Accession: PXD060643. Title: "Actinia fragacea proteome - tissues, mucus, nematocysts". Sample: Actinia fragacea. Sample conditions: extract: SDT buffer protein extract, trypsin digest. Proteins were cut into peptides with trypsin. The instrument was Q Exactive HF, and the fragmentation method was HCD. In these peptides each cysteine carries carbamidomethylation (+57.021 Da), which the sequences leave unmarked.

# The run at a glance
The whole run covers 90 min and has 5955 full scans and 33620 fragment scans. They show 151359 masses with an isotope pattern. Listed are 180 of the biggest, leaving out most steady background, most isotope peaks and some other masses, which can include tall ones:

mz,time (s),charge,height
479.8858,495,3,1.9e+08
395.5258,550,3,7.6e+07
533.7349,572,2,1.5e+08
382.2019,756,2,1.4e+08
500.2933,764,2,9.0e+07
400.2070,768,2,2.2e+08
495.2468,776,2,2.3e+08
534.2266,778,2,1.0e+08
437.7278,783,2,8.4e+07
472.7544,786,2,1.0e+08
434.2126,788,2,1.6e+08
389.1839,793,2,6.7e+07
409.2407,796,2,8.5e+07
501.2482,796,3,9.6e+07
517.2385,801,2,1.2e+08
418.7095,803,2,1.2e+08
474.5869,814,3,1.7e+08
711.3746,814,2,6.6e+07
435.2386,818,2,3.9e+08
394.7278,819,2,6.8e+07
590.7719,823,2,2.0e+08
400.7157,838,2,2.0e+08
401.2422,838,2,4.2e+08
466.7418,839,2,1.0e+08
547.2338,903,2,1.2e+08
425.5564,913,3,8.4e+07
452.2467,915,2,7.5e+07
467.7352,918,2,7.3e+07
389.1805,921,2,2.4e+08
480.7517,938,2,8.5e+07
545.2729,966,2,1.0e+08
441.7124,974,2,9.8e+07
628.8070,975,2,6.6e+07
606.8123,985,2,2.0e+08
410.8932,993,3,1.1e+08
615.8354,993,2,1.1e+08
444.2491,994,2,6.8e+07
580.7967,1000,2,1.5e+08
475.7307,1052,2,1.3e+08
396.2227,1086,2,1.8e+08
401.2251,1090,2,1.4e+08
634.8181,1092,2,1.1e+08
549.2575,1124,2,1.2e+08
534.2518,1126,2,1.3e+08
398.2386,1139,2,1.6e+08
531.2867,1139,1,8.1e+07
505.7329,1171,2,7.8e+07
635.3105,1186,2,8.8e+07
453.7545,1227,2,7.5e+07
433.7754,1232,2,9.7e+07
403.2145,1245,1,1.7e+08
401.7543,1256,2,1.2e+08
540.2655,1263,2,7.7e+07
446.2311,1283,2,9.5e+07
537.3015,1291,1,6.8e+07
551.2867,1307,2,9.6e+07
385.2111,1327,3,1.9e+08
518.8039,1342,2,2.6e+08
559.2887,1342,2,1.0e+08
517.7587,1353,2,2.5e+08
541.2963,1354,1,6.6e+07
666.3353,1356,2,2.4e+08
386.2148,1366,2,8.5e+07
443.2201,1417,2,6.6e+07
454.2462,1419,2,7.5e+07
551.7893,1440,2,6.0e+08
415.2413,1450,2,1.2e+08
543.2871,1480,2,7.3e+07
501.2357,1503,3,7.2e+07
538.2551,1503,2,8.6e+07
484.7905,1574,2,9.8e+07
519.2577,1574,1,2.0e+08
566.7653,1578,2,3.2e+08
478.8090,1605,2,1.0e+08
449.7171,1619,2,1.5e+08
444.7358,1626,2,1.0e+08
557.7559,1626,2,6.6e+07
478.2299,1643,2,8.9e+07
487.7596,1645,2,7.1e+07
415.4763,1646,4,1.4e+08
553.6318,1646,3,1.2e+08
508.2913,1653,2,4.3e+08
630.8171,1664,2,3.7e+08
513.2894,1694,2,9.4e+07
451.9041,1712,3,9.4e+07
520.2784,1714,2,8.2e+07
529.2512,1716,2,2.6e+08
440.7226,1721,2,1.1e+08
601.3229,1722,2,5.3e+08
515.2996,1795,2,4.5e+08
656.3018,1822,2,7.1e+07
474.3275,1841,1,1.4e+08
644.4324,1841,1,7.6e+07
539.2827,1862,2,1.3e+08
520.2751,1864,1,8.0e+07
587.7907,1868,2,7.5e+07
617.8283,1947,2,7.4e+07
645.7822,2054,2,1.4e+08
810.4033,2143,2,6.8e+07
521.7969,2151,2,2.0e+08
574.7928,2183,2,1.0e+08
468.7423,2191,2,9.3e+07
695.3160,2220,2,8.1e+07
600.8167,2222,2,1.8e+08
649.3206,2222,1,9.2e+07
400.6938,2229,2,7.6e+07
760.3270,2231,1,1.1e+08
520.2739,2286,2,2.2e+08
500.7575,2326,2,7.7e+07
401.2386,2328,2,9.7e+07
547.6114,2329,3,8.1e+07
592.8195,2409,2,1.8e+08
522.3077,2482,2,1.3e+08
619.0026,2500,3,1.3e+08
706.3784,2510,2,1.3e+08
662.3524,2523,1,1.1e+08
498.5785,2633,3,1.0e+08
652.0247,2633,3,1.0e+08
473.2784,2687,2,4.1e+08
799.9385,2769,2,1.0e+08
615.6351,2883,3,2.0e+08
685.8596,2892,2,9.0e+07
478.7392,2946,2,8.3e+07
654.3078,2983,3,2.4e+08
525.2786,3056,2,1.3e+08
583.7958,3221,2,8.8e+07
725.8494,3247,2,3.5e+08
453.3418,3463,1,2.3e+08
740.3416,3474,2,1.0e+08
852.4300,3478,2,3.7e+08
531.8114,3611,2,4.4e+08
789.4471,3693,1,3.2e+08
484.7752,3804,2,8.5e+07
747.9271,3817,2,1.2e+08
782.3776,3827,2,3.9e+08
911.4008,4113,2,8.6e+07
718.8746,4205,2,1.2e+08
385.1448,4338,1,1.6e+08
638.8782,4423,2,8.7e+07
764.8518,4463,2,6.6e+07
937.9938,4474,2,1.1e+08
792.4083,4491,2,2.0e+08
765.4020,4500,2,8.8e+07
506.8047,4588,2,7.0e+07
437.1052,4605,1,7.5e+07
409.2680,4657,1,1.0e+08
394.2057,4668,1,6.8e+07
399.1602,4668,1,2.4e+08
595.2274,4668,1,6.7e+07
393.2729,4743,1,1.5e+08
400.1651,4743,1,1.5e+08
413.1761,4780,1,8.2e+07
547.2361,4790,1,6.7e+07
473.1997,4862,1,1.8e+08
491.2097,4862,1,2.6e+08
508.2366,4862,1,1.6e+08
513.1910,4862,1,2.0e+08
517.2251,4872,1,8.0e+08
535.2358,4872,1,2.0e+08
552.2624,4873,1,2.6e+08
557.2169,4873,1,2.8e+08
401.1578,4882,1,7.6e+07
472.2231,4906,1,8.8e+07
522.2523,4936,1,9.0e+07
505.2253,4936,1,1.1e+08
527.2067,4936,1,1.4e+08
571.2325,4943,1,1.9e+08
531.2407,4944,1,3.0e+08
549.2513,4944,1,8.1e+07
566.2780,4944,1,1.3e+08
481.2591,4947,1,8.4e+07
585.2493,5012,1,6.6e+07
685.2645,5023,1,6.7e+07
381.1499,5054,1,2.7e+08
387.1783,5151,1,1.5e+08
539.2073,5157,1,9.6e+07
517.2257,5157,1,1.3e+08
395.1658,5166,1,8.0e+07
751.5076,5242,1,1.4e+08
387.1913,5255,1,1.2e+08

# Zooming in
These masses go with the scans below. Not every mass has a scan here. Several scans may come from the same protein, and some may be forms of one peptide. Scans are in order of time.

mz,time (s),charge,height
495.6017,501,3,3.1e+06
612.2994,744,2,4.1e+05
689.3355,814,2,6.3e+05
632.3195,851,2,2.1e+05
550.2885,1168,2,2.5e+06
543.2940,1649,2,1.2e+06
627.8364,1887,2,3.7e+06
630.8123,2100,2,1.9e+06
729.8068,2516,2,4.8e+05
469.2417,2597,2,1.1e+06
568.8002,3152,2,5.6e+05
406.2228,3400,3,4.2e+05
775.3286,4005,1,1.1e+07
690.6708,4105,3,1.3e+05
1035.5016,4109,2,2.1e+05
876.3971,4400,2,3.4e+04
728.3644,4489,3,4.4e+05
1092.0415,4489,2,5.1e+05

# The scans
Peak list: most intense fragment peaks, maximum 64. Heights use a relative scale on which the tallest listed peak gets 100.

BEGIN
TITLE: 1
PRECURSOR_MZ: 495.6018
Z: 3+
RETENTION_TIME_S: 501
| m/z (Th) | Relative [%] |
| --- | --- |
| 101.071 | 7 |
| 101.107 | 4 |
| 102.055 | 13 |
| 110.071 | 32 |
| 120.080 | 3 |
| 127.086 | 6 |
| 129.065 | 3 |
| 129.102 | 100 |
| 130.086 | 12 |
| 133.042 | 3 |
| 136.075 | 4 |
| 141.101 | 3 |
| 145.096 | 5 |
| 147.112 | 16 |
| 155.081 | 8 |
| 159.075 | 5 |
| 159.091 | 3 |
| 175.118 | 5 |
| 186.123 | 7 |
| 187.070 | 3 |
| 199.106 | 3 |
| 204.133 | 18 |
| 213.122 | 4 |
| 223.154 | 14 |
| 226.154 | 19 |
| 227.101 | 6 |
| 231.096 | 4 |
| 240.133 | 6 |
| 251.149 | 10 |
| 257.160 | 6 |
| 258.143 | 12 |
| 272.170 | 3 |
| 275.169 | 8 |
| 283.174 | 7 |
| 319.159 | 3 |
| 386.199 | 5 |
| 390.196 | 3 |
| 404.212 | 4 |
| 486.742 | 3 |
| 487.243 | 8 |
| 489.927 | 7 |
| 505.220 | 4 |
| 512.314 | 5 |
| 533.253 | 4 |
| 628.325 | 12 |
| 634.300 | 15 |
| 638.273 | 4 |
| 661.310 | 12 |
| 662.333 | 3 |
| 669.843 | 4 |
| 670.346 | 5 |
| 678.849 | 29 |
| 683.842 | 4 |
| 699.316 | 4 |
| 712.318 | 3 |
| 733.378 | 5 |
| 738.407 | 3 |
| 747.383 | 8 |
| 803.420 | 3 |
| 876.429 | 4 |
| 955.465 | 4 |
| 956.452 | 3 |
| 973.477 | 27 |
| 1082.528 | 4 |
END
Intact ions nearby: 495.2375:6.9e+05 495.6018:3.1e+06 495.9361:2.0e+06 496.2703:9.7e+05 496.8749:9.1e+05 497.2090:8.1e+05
Call: KTGPKPELTEEQK
Probability correct: 0.99
Annotated peaks: 147.11 -> y1, 275.17 -> y2, 404.21 -> y3, 533.25 -> y4, 634.30 -> y5, 747.38 -> y6, 876.43 -> y7, 973.48 -> y8, 487.24 -> y8++, 628.33 -> y11++, 678.85 -> y12++, 512.31 -> b5, 738.41 -> b7, 669.84 -> b12++, 129.10 -> y1-H2O, 130.09 -> y1-NH3, 257.16 -> y2-H2O, 258.14 -> y2-NH3, 386.20 -> y3-H2O, 955.47 -> y8-H2O, 956.45 -> y8-NH3, 213.12 -> b2-NH3, 101.11 -> a1, 489.93 -> parent-NH3+++, 283.17 -> int. GPK, 699.32 -> int. PELTEE, 101.07 -> immonium Q, 102.06 -> immonium E, 670.35 -> b12++ M+1

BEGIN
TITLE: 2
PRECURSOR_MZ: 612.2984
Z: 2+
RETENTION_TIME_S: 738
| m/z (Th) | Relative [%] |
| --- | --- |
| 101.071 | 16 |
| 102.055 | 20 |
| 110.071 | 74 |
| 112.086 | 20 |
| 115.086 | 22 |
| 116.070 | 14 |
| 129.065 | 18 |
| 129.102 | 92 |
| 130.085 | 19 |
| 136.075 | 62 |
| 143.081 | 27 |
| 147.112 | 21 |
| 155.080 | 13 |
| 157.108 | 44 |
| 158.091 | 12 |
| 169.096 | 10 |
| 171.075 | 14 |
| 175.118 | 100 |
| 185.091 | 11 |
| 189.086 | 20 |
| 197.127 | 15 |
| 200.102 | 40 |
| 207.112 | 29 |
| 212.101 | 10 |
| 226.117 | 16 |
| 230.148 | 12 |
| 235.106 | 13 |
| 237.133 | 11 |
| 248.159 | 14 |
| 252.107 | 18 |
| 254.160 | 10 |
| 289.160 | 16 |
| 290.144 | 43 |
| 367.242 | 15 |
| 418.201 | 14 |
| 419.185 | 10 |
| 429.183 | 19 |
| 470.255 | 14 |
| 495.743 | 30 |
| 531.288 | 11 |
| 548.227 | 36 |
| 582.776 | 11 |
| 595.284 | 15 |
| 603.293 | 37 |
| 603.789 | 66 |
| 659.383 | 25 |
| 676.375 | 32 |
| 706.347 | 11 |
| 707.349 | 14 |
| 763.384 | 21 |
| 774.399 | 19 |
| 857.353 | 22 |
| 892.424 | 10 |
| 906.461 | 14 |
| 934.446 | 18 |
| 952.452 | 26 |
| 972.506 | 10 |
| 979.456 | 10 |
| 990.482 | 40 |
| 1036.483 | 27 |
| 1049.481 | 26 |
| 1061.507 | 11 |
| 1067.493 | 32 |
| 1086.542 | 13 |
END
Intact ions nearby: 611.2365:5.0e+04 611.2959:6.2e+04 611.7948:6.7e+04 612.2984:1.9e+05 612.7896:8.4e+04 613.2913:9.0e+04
Call: RPLPPDEEDR
Probability correct: 0.90
Annotated peaks: 175.12 -> y1, 290.14 -> y2, 419.19 -> y3, 548.23 -> y4, 857.35 -> y7, 429.18 -> y7++, 1067.49 -> y9, 254.16 -> b2, 367.24 -> b3, 676.38 -> b6, 1049.48 -> b9, 157.11 -> y1-H2O, 158.09 -> y1-NH3, 237.13 -> b2-NH3, 603.29 -> parent-H2O++, 603.79 -> parent-NH3++, 102.06 -> immonium E, 112.09 -> immonium R-NH3

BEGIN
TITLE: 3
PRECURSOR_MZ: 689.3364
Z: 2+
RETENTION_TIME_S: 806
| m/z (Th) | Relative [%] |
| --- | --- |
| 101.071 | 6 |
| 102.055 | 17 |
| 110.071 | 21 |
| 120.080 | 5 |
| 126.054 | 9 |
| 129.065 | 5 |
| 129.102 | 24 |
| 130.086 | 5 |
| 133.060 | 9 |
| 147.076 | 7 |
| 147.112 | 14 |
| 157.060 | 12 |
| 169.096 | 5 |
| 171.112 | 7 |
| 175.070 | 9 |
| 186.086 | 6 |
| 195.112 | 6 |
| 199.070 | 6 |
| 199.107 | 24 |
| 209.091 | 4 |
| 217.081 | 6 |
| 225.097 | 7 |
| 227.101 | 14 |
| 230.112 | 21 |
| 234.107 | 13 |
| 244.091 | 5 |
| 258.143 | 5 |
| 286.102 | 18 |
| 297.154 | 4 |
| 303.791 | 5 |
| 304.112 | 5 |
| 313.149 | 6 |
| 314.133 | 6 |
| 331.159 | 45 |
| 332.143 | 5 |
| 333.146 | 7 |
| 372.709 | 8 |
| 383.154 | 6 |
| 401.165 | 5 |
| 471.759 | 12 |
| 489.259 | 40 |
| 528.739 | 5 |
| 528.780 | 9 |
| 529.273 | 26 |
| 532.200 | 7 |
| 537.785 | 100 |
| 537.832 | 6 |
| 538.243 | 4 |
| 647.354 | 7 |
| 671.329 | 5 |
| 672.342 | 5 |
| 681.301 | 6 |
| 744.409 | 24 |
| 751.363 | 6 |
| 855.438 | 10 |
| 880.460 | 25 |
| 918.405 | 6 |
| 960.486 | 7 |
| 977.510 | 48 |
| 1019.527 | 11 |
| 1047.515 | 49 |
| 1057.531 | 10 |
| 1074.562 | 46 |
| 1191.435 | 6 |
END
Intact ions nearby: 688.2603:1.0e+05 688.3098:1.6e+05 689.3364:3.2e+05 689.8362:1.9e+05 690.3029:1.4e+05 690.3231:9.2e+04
Call: SSEPPPRPAQPTN
Probability correct: 0.99
Annotated peaks: 133.06 -> y1, 234.11 -> y2, 331.16 -> y3, 880.46 -> y8, 977.51 -> y9, 489.26 -> y9++, 1074.56 -> y10, 537.79 -> y10++, 175.07 -> b2, 304.11 -> b3, 401.17 -> b4, 751.36 -> b7, 1047.52 -> b10, 217.08 -> y2-NH3, 313.15 -> y3-H2O, 314.13 -> y3-NH3, 960.49 -> y9-NH3, 1057.53 -> y10-NH3, 528.78 -> y10-H2O++, 529.27 -> y10-NH3++, 157.06 -> b2-H2O, 286.10 -> b3-H2O, 383.15 -> b4-H2O, 147.08 -> a2, 1019.53 -> a10, 169.10 -> int. PA, 171.11 -> int. PT-CO, 195.11 -> int. PP, 199.11 -> int. PT, 209.09 -> int. EP-H2O, 227.10 -> int. EP, 297.15 -> int. PAQ, 647.35 -> int. PPRPAQ, 101.07 -> immonium Q, 102.06 -> immonium E

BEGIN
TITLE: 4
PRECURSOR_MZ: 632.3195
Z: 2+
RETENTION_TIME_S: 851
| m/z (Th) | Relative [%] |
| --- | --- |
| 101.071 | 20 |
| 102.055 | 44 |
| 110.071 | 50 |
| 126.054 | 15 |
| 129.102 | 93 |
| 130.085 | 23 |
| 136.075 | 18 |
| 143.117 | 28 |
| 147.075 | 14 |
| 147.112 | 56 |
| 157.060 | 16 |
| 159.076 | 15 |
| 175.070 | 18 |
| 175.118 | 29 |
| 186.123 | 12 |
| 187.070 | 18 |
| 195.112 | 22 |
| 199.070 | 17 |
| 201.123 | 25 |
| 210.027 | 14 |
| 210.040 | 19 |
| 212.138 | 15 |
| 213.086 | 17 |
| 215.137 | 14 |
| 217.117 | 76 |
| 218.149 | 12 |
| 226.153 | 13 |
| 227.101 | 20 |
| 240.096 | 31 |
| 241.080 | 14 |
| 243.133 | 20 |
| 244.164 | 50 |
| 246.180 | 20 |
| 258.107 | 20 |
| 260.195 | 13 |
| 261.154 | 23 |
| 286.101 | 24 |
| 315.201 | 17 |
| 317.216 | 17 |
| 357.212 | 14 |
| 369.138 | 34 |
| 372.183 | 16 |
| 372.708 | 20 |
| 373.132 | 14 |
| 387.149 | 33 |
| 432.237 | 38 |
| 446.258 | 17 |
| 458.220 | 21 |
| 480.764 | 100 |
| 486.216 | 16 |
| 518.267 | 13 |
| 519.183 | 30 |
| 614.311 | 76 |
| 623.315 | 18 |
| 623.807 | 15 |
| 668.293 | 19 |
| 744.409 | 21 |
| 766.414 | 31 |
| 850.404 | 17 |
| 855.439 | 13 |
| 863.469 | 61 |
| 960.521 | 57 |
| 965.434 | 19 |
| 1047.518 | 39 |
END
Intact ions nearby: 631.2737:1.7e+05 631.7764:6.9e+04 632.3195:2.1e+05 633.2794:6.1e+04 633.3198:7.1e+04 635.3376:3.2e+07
Compared with scan 3, this peptide measures about 114.03 Da lighter. Shared peaks include scan 3's b2 and b10. Moved by the same mass, divided by the ion's charge: scan 3's y8 to 766.41 (y7 here), y9 to 863.47 (y8 here), y9++ to 432.24 (y8++ here), y10 to 960.52 (y9 here), y10++ to 480.76 (y9++ here).
Call: SSEPPPRPAQPT
Probability correct: 0.75
Annotated peaks: 217.12 -> y2, 766.41 -> y7, 863.47 -> y8, 432.24 -> y8++, 960.52 -> y9, 480.76 -> y9++, 175.07 -> b2, 1047.52 -> b10, 102.06 -> y1-H2O, 157.06 -> b2-H2O, 286.10 -> b3-H2O, 147.08 -> a2, 623.32 -> parent-H2O++, 623.81 -> parent-NH3++, 101.07 -> immonium Q

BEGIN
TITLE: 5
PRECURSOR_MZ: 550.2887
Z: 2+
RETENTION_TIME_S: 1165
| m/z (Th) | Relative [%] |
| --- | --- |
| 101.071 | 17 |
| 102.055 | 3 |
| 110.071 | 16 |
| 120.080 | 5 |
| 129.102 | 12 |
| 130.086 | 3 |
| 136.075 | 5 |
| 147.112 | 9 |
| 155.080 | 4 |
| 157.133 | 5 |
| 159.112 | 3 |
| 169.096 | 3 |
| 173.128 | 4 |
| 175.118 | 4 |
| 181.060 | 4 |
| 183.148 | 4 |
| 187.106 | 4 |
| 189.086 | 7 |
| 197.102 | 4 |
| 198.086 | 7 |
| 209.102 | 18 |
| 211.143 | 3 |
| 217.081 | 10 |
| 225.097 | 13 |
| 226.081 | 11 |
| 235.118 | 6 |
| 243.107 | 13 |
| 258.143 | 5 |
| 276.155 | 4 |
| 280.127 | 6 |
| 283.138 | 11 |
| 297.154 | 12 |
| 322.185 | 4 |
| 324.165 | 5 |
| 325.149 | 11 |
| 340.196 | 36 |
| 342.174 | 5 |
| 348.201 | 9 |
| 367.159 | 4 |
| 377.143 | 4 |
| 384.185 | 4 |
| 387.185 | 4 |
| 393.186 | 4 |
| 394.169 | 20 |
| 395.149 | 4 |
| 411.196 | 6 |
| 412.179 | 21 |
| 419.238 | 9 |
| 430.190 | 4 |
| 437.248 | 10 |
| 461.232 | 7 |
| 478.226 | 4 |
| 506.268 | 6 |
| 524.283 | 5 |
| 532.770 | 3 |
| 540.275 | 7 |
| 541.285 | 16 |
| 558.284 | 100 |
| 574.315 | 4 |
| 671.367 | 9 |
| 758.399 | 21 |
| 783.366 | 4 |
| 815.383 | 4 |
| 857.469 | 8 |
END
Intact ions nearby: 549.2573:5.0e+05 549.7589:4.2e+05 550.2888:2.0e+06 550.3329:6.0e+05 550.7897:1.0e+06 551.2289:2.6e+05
Call: QNVSIPGQEK
Probability correct: 0.99
Annotated peaks: 147.11 -> y1, 276.16 -> y2, 461.23 -> y4, 558.28 -> y5, 671.37 -> y6, 758.40 -> y7, 857.47 -> y8, 243.11 -> b2, 342.17 -> b3, 129.10 -> y1-H2O, 130.09 -> y1-NH3, 258.14 -> y2-H2O, 387.19 -> y3-NH3, 540.28 -> y5-H2O, 225.10 -> b2-H2O, 226.08 -> b2-NH3, 324.17 -> b3-H2O, 325.15 -> b3-NH3, 411.20 -> b4-H2O, 412.18 -> b4-NH3, 524.28 -> b5-H2O, 101.07 -> a1, 541.29 -> parent-H2O++, 155.08 -> int. PG, 159.11 -> int. VS-CO, 169.10 -> int. VS-H2O, 183.15 -> int. IP-CO, 187.11 -> int. VS, 211.14 -> int. IP, 283.14 -> int. PGQ, 102.06 -> immonium E

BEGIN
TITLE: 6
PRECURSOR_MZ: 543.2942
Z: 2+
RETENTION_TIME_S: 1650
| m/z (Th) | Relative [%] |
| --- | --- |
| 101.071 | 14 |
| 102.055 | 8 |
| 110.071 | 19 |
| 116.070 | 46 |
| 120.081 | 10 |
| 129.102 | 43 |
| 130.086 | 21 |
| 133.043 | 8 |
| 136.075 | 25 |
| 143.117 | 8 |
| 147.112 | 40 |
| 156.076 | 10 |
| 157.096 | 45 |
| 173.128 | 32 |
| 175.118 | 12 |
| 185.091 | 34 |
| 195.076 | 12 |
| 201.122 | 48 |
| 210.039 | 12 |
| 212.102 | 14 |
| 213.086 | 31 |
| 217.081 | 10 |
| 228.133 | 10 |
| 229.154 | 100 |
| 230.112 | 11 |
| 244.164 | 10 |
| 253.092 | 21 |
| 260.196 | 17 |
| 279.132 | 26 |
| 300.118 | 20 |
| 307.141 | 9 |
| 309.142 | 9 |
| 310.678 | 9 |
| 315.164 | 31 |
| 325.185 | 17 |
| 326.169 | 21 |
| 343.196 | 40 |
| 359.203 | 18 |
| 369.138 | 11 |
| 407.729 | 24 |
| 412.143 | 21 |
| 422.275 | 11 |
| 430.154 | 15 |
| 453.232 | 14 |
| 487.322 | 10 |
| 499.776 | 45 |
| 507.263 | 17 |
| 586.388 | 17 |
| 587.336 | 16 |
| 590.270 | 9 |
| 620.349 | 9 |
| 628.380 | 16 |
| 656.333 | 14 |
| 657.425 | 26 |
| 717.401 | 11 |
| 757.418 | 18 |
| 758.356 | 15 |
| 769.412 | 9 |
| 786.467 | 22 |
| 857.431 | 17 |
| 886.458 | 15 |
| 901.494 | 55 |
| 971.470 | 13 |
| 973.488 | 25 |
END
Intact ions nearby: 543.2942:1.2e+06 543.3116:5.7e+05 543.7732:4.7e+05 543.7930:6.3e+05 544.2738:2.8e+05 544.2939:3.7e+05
Call: SPDEAVQVIK
Probability correct: 0.99
Annotated peaks: 147.11 -> y1, 260.20 -> y2, 487.32 -> y4, 586.39 -> y5, 657.43 -> y6, 786.47 -> y7, 901.49 -> y8, 499.78 -> y9++, 185.09 -> b2, 300.12 -> b3, 129.10 -> y1-H2O, 130.09 -> y1-NH3, 157.10 -> a2, 101.07 -> immonium Q, 102.06 -> immonium E

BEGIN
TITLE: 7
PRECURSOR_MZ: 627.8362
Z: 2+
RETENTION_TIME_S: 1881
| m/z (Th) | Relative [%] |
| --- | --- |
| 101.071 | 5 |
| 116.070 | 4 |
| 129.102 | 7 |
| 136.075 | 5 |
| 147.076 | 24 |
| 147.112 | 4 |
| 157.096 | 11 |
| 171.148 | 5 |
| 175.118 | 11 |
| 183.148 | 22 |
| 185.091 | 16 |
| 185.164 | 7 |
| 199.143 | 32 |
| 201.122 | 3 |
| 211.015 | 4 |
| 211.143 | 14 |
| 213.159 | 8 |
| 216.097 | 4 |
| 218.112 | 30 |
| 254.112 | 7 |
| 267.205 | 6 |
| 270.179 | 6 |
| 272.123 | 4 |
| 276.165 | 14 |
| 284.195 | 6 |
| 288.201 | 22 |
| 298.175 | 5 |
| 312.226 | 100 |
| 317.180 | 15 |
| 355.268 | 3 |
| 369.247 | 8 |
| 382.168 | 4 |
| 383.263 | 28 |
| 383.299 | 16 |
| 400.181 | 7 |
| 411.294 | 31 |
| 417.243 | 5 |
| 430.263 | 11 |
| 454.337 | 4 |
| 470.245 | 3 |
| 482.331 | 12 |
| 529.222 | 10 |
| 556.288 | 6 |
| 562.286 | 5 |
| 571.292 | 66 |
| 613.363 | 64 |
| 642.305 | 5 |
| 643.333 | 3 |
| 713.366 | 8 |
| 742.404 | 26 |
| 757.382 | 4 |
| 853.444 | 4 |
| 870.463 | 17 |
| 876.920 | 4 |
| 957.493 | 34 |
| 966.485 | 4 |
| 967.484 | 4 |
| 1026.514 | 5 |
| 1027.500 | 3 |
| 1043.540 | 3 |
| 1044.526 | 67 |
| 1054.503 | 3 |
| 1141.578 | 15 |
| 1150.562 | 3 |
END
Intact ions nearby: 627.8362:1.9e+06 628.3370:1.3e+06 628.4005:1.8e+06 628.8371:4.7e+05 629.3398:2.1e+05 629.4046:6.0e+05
Call: LPSSQEPVELR
Probability correct: 0.99
Annotated peaks: 175.12 -> y1, 288.20 -> y2, 417.24 -> y3, 613.36 -> y5, 742.40 -> y6, 870.46 -> y7, 957.49 -> y8, 1044.53 -> y9, 1141.58 -> y10, 571.29 -> y10++, 211.14 -> b2, 298.18 -> b3, 642.31 -> b6, 853.44 -> y7-NH3, 470.25 -> y8-H2O++, 1026.51 -> y9-H2O, 1027.50 -> y9-NH3, 562.29 -> y10-H2O++, 183.15 -> a2, 270.18 -> a3, 157.10 -> int. PS-CO, 185.09 -> int. PS, 216.10 -> int. SQ, 254.11 -> int. PSS-H2O, 272.12 -> int. PSS, 400.18 -> int. PSSQ, 529.22 -> int. PSSQE, 101.07 -> immonium Q

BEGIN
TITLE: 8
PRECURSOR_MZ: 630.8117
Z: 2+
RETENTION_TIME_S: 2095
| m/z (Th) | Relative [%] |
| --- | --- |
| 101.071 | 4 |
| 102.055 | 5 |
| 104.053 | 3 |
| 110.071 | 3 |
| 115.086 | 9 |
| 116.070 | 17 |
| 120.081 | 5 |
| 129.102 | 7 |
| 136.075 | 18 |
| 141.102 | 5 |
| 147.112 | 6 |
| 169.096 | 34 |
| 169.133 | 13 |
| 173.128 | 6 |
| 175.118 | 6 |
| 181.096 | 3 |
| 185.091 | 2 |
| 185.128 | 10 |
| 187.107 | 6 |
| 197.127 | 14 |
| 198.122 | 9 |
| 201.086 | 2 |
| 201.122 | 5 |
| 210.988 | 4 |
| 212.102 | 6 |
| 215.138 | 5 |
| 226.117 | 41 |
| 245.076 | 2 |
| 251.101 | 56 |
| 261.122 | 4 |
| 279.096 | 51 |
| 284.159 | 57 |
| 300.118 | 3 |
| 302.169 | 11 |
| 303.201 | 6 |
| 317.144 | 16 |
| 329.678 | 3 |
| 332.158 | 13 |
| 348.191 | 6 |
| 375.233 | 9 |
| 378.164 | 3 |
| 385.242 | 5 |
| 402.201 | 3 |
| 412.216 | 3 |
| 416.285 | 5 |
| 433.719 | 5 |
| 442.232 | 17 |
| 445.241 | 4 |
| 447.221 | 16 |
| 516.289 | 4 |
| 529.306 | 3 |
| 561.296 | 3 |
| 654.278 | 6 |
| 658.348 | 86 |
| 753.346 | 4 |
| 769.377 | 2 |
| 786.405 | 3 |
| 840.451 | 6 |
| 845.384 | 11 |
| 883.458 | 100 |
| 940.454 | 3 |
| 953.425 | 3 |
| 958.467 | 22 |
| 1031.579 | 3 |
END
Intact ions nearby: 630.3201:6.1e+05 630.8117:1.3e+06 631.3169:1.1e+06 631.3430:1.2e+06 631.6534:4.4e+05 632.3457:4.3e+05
Call: DYVPQPADVTR
Probability correct: 0.99
Annotated peaks: 175.12 -> y1, 375.23 -> y3, 561.30 -> y5, 658.35 -> y6, 329.68 -> y6++, 786.41 -> y7, 883.46 -> y8, 442.23 -> y8++, 279.10 -> b2, 378.16 -> b3, 769.38 -> y7-NH3, 433.72 -> y8-NH3++, 753.35 -> b7-H2O, 251.10 -> a2, 141.10 -> int. PA-CO, 169.10 -> int. PA, 169.13 -> int. VP-CO, 173.13 -> int. VT-CO, 197.13 -> int. VP, 198.12 -> int. PQ-CO, 201.12 -> int. VT, 226.12 -> int. PQ, 101.07 -> immonium Q, 136.08 -> immonium Y

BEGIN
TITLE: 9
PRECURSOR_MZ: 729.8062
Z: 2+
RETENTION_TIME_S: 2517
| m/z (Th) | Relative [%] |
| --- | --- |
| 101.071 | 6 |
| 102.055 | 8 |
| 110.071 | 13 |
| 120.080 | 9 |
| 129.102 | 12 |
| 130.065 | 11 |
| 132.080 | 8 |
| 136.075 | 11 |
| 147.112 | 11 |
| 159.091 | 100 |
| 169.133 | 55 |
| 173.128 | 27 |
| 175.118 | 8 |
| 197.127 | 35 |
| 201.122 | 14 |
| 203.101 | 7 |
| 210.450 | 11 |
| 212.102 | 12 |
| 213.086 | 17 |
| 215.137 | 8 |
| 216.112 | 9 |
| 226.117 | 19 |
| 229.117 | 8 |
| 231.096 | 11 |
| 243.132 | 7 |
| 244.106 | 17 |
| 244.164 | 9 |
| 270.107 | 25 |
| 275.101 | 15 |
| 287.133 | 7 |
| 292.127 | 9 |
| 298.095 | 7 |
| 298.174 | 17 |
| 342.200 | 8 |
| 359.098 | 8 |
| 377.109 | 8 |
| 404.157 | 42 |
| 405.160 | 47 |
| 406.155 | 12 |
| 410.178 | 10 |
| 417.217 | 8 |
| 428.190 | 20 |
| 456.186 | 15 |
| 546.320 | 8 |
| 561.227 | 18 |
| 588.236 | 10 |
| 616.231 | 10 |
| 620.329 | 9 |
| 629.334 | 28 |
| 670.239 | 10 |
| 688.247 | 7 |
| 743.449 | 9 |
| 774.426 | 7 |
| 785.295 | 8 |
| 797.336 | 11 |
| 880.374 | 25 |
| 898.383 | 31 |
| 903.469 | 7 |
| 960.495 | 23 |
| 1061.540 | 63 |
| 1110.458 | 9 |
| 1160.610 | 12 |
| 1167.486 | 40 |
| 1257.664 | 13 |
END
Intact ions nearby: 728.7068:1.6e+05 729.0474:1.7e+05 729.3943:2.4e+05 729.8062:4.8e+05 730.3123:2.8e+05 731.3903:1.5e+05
Call: LPHCASMTPDGWS
Probability correct: 0.65
Annotated peaks: 292.13 -> y2, 561.23 -> y5, 797.34 -> b7, 898.38 -> b8, 1110.46 -> b10, 1167.49 -> b11, 880.37 -> b8-H2O, 270.11 -> int. PDG, 456.19 -> int. PDGW, 110.07 -> immonium H, 159.09 -> immonium W

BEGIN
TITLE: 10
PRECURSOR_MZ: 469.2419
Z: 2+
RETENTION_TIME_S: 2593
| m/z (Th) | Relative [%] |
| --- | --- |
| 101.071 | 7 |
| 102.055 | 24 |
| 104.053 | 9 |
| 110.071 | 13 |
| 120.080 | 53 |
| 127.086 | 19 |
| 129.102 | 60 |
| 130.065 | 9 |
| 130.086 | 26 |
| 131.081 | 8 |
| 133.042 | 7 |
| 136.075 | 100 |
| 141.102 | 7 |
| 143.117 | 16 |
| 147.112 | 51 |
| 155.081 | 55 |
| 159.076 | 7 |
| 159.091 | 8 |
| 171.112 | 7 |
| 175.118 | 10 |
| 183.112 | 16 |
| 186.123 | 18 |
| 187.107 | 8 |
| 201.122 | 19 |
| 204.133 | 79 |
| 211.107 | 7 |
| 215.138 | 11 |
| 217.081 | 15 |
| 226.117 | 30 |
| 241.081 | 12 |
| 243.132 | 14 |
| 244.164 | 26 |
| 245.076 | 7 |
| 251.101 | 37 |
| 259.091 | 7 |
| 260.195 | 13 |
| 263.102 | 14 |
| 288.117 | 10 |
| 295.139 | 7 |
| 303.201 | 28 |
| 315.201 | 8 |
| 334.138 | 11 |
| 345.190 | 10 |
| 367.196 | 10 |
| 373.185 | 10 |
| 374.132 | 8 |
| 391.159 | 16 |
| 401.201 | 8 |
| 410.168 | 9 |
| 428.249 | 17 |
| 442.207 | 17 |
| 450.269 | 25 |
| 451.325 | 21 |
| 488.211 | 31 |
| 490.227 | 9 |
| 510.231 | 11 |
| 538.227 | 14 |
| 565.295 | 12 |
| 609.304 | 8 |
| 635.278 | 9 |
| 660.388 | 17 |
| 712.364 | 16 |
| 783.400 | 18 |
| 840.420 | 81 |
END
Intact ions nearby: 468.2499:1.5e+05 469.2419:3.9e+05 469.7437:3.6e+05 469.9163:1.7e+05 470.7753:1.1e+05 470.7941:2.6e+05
Call: PGAFDFVGK
Probability correct: 0.99
Annotated peaks: 147.11 -> y1, 204.13 -> y2, 303.20 -> y3, 450.27 -> y4, 565.30 -> y5, 712.36 -> y6, 783.40 -> y7, 840.42 -> y8, 155.08 -> b2, 226.12 -> b3, 373.19 -> b4, 488.21 -> b5, 635.28 -> b6, 129.10 -> y1-H2O, 130.09 -> y1-NH3, 186.12 -> y2-H2O, 187.11 -> y2-NH3, 127.09 -> a2, 345.19 -> a4, 263.10 -> int. FD, 334.14 -> int. AFD, 391.16 -> int. GAFD, 410.17 -> int. FDF, 120.08 -> immonium F

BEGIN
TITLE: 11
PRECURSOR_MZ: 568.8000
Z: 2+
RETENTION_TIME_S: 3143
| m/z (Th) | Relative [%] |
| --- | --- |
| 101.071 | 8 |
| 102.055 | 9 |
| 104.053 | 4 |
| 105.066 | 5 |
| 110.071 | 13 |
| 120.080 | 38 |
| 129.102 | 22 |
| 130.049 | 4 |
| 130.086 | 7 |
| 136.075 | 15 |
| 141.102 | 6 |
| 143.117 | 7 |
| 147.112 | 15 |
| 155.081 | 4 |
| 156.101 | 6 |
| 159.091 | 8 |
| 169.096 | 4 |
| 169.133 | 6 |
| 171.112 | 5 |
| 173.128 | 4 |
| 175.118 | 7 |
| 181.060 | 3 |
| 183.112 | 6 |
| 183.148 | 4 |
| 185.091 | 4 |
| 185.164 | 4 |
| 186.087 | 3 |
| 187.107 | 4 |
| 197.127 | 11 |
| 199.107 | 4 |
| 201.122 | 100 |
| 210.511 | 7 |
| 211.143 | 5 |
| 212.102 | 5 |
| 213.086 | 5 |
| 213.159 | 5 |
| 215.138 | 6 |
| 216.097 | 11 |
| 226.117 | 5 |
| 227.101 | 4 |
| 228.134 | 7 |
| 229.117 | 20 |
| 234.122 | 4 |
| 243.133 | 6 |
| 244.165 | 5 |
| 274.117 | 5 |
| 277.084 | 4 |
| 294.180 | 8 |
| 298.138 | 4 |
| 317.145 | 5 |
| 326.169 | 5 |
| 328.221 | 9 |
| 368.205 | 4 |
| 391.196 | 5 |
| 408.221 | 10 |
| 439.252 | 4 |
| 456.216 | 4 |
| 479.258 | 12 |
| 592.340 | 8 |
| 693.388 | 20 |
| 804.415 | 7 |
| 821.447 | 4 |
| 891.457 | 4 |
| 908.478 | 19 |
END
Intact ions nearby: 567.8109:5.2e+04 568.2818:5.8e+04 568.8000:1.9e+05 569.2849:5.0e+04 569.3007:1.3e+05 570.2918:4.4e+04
Call: DISQTLANFK
Probability correct: 0.99
Annotated peaks: 147.11 -> y1, 294.18 -> y2, 408.22 -> y3, 479.26 -> y4, 592.34 -> y5, 693.39 -> y6, 821.45 -> y7, 908.48 -> y8, 229.12 -> b2, 129.10 -> y1-H2O, 130.09 -> y1-NH3, 391.20 -> y3-NH3, 804.42 -> y7-NH3, 891.46 -> y8-NH3, 298.14 -> b3-H2O, 201.12 -> a2, 186.09 -> int. AN, 197.13 -> int. TL-H2O, 215.14 -> int. TL, 216.10 -> int. SQ, 317.15 -> int. SQT, 101.07 -> immonium Q, 120.08 -> immonium F

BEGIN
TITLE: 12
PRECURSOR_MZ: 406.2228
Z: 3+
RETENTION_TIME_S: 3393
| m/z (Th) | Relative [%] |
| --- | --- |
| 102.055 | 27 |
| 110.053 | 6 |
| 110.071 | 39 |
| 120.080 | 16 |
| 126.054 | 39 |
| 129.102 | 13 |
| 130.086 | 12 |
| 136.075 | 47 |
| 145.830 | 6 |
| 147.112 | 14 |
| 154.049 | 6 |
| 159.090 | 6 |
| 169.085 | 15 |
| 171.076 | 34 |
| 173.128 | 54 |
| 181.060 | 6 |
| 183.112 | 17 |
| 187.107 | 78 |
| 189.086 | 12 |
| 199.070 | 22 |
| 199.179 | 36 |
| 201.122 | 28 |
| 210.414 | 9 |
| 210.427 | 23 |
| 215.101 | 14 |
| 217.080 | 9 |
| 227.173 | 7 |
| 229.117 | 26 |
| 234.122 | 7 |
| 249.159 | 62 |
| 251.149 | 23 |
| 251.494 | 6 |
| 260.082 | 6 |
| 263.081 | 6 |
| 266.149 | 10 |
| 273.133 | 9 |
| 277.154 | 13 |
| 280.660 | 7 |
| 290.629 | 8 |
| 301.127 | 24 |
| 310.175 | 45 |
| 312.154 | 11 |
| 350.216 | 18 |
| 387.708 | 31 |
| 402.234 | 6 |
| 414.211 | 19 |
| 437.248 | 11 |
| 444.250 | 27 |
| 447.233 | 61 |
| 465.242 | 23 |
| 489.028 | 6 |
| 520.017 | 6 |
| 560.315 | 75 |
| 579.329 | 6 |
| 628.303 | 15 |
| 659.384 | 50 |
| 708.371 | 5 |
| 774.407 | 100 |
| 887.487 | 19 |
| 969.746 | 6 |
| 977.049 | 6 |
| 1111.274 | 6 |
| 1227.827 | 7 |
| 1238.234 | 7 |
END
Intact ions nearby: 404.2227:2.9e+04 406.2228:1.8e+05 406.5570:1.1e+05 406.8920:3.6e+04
Call: ESLLDVLHYK
Probability correct: 0.99
Annotated peaks: 147.11 -> y1, 310.18 -> y2, 447.23 -> y3, 560.32 -> y4, 280.66 -> y4++, 659.38 -> y5, 774.41 -> y6, 387.71 -> y6++, 887.49 -> y7, 444.25 -> y7++, 217.08 -> b2, 129.10 -> y1-H2O, 130.09 -> y1-NH3, 199.07 -> b2-H2O, 312.15 -> b3-H2O, 102.06 -> a1, 189.09 -> a2, 173.13 -> int. SL-CO, 183.11 -> int. SL-H2O, 187.11 -> int. DV-CO, 199.18 -> int. LL-CO, 201.12 -> int. SL, 215.10 -> int. DV, 227.17 -> int. LL, 229.12 -> int. LD, 251.15 -> int. LH, 273.13 -> int. HY-CO, 301.13 -> int. HY, 350.22 -> int. VLH, 414.21 -> int. LHY, 465.24 -> int. DVLH, 110.07 -> immonium H, 136.08 -> immonium Y

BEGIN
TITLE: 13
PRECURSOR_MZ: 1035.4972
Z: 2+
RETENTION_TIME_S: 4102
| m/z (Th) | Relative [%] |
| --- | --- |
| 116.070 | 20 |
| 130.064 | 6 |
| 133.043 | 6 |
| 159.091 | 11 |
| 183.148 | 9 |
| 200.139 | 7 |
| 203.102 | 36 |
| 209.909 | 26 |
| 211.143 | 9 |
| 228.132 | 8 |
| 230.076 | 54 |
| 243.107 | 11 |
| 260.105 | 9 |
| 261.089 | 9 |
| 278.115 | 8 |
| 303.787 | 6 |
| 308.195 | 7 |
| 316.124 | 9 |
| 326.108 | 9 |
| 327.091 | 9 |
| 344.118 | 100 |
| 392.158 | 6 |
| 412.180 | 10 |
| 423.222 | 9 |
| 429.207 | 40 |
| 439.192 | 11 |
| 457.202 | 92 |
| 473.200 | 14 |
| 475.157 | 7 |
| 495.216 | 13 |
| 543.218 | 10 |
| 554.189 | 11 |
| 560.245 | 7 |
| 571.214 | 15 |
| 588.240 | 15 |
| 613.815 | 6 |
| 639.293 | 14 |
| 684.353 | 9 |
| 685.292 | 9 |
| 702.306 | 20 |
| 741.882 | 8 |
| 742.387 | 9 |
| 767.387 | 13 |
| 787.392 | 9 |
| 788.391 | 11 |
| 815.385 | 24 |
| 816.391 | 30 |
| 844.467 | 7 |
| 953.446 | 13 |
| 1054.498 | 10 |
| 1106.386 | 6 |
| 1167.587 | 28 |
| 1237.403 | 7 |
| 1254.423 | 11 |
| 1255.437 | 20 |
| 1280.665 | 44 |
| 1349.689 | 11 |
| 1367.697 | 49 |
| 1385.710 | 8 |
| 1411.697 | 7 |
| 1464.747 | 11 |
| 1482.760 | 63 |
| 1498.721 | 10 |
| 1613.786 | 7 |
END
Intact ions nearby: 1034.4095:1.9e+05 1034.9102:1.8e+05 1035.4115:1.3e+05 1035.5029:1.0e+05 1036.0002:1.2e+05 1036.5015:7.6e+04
Call: DNNIMPPLDTDKGETLLSP
Probability correct: 0.90
Annotated peaks: 116.07 -> y1, 203.10 -> y2, 844.47 -> y8, 1385.71 -> y13, 1482.76 -> y14, 741.88 -> y14++, 1613.79 -> y15, 230.08 -> b2, 344.12 -> b3, 457.20 -> b4, 588.24 -> b5, 685.29 -> b6, 1367.70 -> y13-H2O, 684.35 -> y13-H2O++, 1464.75 -> y14-H2O, 326.11 -> b3-H2O, 327.09 -> b3-NH3, 439.19 -> b4-H2O, 571.21 -> b5-NH3, 316.12 -> a3, 429.21 -> a4, 560.25 -> a5, 183.15 -> int. PL-CO, 200.14 -> int. NI-CO, 211.14 -> int. PL, 228.13 -> int. NI, 308.20 -> int. PPL, 423.22 -> int. PPLD, 639.29 -> int. PPLDTD, 742.39 -> y14++ M+1

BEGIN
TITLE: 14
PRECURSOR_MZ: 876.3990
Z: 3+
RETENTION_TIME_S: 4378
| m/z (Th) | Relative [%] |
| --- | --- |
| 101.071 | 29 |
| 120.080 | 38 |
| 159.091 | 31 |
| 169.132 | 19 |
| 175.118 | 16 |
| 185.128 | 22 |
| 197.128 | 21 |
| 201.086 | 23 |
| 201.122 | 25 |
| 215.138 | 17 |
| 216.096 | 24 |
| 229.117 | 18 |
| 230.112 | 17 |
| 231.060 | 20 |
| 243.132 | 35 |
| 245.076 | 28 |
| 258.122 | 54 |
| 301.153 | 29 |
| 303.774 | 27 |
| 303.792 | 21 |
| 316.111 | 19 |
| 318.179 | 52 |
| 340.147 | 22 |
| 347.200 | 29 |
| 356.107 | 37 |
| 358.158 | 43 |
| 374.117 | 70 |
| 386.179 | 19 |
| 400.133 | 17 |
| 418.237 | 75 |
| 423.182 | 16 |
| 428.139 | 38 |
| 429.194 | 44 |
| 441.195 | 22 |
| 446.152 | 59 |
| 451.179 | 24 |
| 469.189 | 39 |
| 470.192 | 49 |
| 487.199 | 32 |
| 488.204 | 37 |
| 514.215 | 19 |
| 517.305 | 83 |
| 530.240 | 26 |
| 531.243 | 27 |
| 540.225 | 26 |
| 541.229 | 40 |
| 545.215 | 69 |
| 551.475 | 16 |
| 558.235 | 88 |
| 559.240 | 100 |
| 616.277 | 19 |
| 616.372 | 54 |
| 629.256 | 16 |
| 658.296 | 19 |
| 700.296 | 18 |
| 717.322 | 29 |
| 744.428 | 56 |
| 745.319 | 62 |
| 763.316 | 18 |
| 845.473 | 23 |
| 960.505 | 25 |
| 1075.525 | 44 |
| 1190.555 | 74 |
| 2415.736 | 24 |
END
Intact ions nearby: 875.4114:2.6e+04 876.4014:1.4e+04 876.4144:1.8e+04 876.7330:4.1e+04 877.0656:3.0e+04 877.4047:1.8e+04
Call: DDSQVITSDFESLDDDTQVVATAR
Probability correct: 0.99
Annotated peaks: 175.12 -> y1, 347.20 -> y3, 418.24 -> y4, 517.31 -> y5, 616.37 -> y6, 744.43 -> y7, 845.47 -> y8, 960.51 -> y9, 1075.53 -> y10, 1190.56 -> y11, 231.06 -> b2, 446.15 -> b4, 545.22 -> b5, 658.30 -> b6, 428.14 -> b4-H2O, 451.18 -> int. TSDF, 101.07 -> immonium Q, 120.08 -> immonium F

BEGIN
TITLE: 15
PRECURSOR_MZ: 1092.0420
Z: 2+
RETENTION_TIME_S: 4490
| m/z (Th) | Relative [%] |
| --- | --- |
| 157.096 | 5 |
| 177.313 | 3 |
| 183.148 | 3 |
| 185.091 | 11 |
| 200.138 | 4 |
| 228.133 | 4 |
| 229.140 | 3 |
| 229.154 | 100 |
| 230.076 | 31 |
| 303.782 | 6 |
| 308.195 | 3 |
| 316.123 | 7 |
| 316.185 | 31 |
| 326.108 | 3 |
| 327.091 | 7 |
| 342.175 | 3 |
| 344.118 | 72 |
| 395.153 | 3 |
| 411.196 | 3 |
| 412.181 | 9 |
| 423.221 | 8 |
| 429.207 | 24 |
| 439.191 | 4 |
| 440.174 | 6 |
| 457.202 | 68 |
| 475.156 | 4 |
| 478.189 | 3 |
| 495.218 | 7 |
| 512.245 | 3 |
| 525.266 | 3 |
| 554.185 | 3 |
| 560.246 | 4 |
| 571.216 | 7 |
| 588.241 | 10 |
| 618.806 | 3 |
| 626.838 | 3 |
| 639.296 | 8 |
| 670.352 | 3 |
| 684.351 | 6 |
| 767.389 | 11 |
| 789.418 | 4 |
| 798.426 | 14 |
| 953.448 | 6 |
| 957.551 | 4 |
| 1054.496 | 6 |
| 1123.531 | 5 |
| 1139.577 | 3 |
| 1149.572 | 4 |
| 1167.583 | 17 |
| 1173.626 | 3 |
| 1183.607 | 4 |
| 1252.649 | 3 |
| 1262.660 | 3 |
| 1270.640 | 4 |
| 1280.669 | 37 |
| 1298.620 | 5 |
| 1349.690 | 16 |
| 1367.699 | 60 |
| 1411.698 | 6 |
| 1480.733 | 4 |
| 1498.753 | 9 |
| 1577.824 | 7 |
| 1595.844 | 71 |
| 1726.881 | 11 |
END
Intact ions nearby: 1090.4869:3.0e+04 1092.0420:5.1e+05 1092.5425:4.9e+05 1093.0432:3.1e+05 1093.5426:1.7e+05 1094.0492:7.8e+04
Compared with scan 13, the neutral mass is about 113.09 Da heavier. Recurring here: scan 13's b2, b3, b4 and b5. Moved by the same mass, divided by the ion's charge: scan 13's y1 to 229.15 (y2 here), y2 to 316.19 (y3 here), y8 to 957.55 (y9 here), y14 to 1595.84 (y15 here), y14++ to 798.43 (y15++ here).
Call: DNNIMPPLDTDKGETLLSPL
Probability correct: 0.90
Annotated peaks: 229.15 -> y2, 316.19 -> y3, 957.55 -> y9, 1173.63 -> y11, 1595.84 -> y15, 798.43 -> y15++, 1726.88 -> y16, 230.08 -> b2, 344.12 -> b3, 457.20 -> b4, 588.24 -> b5, 1270.64 -> y12-H2O, 1577.82 -> y15-H2O, 789.42 -> y15-H2O++, 326.11 -> b3-H2O, 327.09 -> b3-NH3, 439.19 -> b4-H2O, 440.17 -> b4-NH3, 571.22 -> b5-NH3, 316.12 -> a3, 429.21 -> a4, 560.25 -> a5, 157.10 -> int. SP-CO, 185.09 -> int. SP, 200.14 -> int. NI-CO, 228.13 -> int. NI, 308.20 -> int. PPL, 342.18 -> int. NNI, 423.22 -> int. PPLD, 639.30 -> int. PPLDTD

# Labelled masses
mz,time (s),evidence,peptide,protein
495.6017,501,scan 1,KTGPKPELTEEQK,Caltractin (A0A6P8HEV8)
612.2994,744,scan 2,RPLPPDEEDR,Tight junction protein ZO-1-like isoform X1 (A0A6P8J083)
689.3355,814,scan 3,SSEPPPRPAQPTN,Tight junction protein ZO-1-like isoform X1 (A0A6P8J083)
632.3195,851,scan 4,SSEPPPRPAQPT (uncertain),"Tight junction protein ZO-1-like isoform X1 (A0A6P8J083), if the peptide is right"
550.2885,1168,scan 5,QNVSIPGQEK,Tight junction protein ZO-1-like isoform X1 (A0A6P8J083)
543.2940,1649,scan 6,SPDEAVQVIK,Uncharacterized protein LOC116288363 (A0A6P8H3P5)
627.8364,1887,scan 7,LPSSQEPVELR,Tight junction protein ZO-1-like isoform X1 (A0A6P8J083)
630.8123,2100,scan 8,DYVPQPADVTR,Tight junction protein ZO-1-like isoform X1 (A0A6P8J083)
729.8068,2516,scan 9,LPHCASMTPDGWS (uncertain),"Tight junction protein ZO-1-like isoform X1 (A0A6P8J083), if the peptide is right"
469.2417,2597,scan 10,PGAFDFVGK,"Enoyl-CoA delta isomerase 2, mitochondrial-like (A0A6P8IT68)"
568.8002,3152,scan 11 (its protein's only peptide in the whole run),DISQTLANFK,Katanin p60 ATPase-containing subunit A1 (A0A6P8IKH1) (rests on one peptide)
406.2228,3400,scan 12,ESLLDVLHYK,Tight junction protein ZO-1-like isoform X1 (A0A6P8J083)
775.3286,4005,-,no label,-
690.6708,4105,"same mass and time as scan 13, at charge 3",DNNIMPPLDTDKGETLLSP,Tight junction protein ZO-1-like isoform X1 (A0A6P8J083)
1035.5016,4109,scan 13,DNNIMPPLDTDKGETLLSP,Tight junction protein ZO-1-like isoform X1 (A0A6P8J083)
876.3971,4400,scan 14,DDSQVITSDFESLDDDTQVVATAR,Tight junction protein ZO-1-like isoform X1 (A0A6P8J083)
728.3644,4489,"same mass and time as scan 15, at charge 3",DNNIMPPLDTDKGETLLSPL,Tight junction protein ZO-1-like isoform X1 (A0A6P8J083)
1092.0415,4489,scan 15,DNNIMPPLDTDKGETLLSPL,Tight junction protein ZO-1-like isoform X1 (A0A6P8J083)

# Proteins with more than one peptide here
- Scans 2, 3, 5, 7, 8, 12, 13, 14 and 15: 9 peptides of Tight junction protein ZO-1-like isoform X1 (LOC116307187, A0A6P8J083, Actinia tenebrosa). These scans cover residues 56-65, 553-562, 594-604, 1210-1220, 1480-1492, 1532-1555, 1596-1615 and 1662-1671 of its 1685 residues. Scans 4 and 9 may belong here too.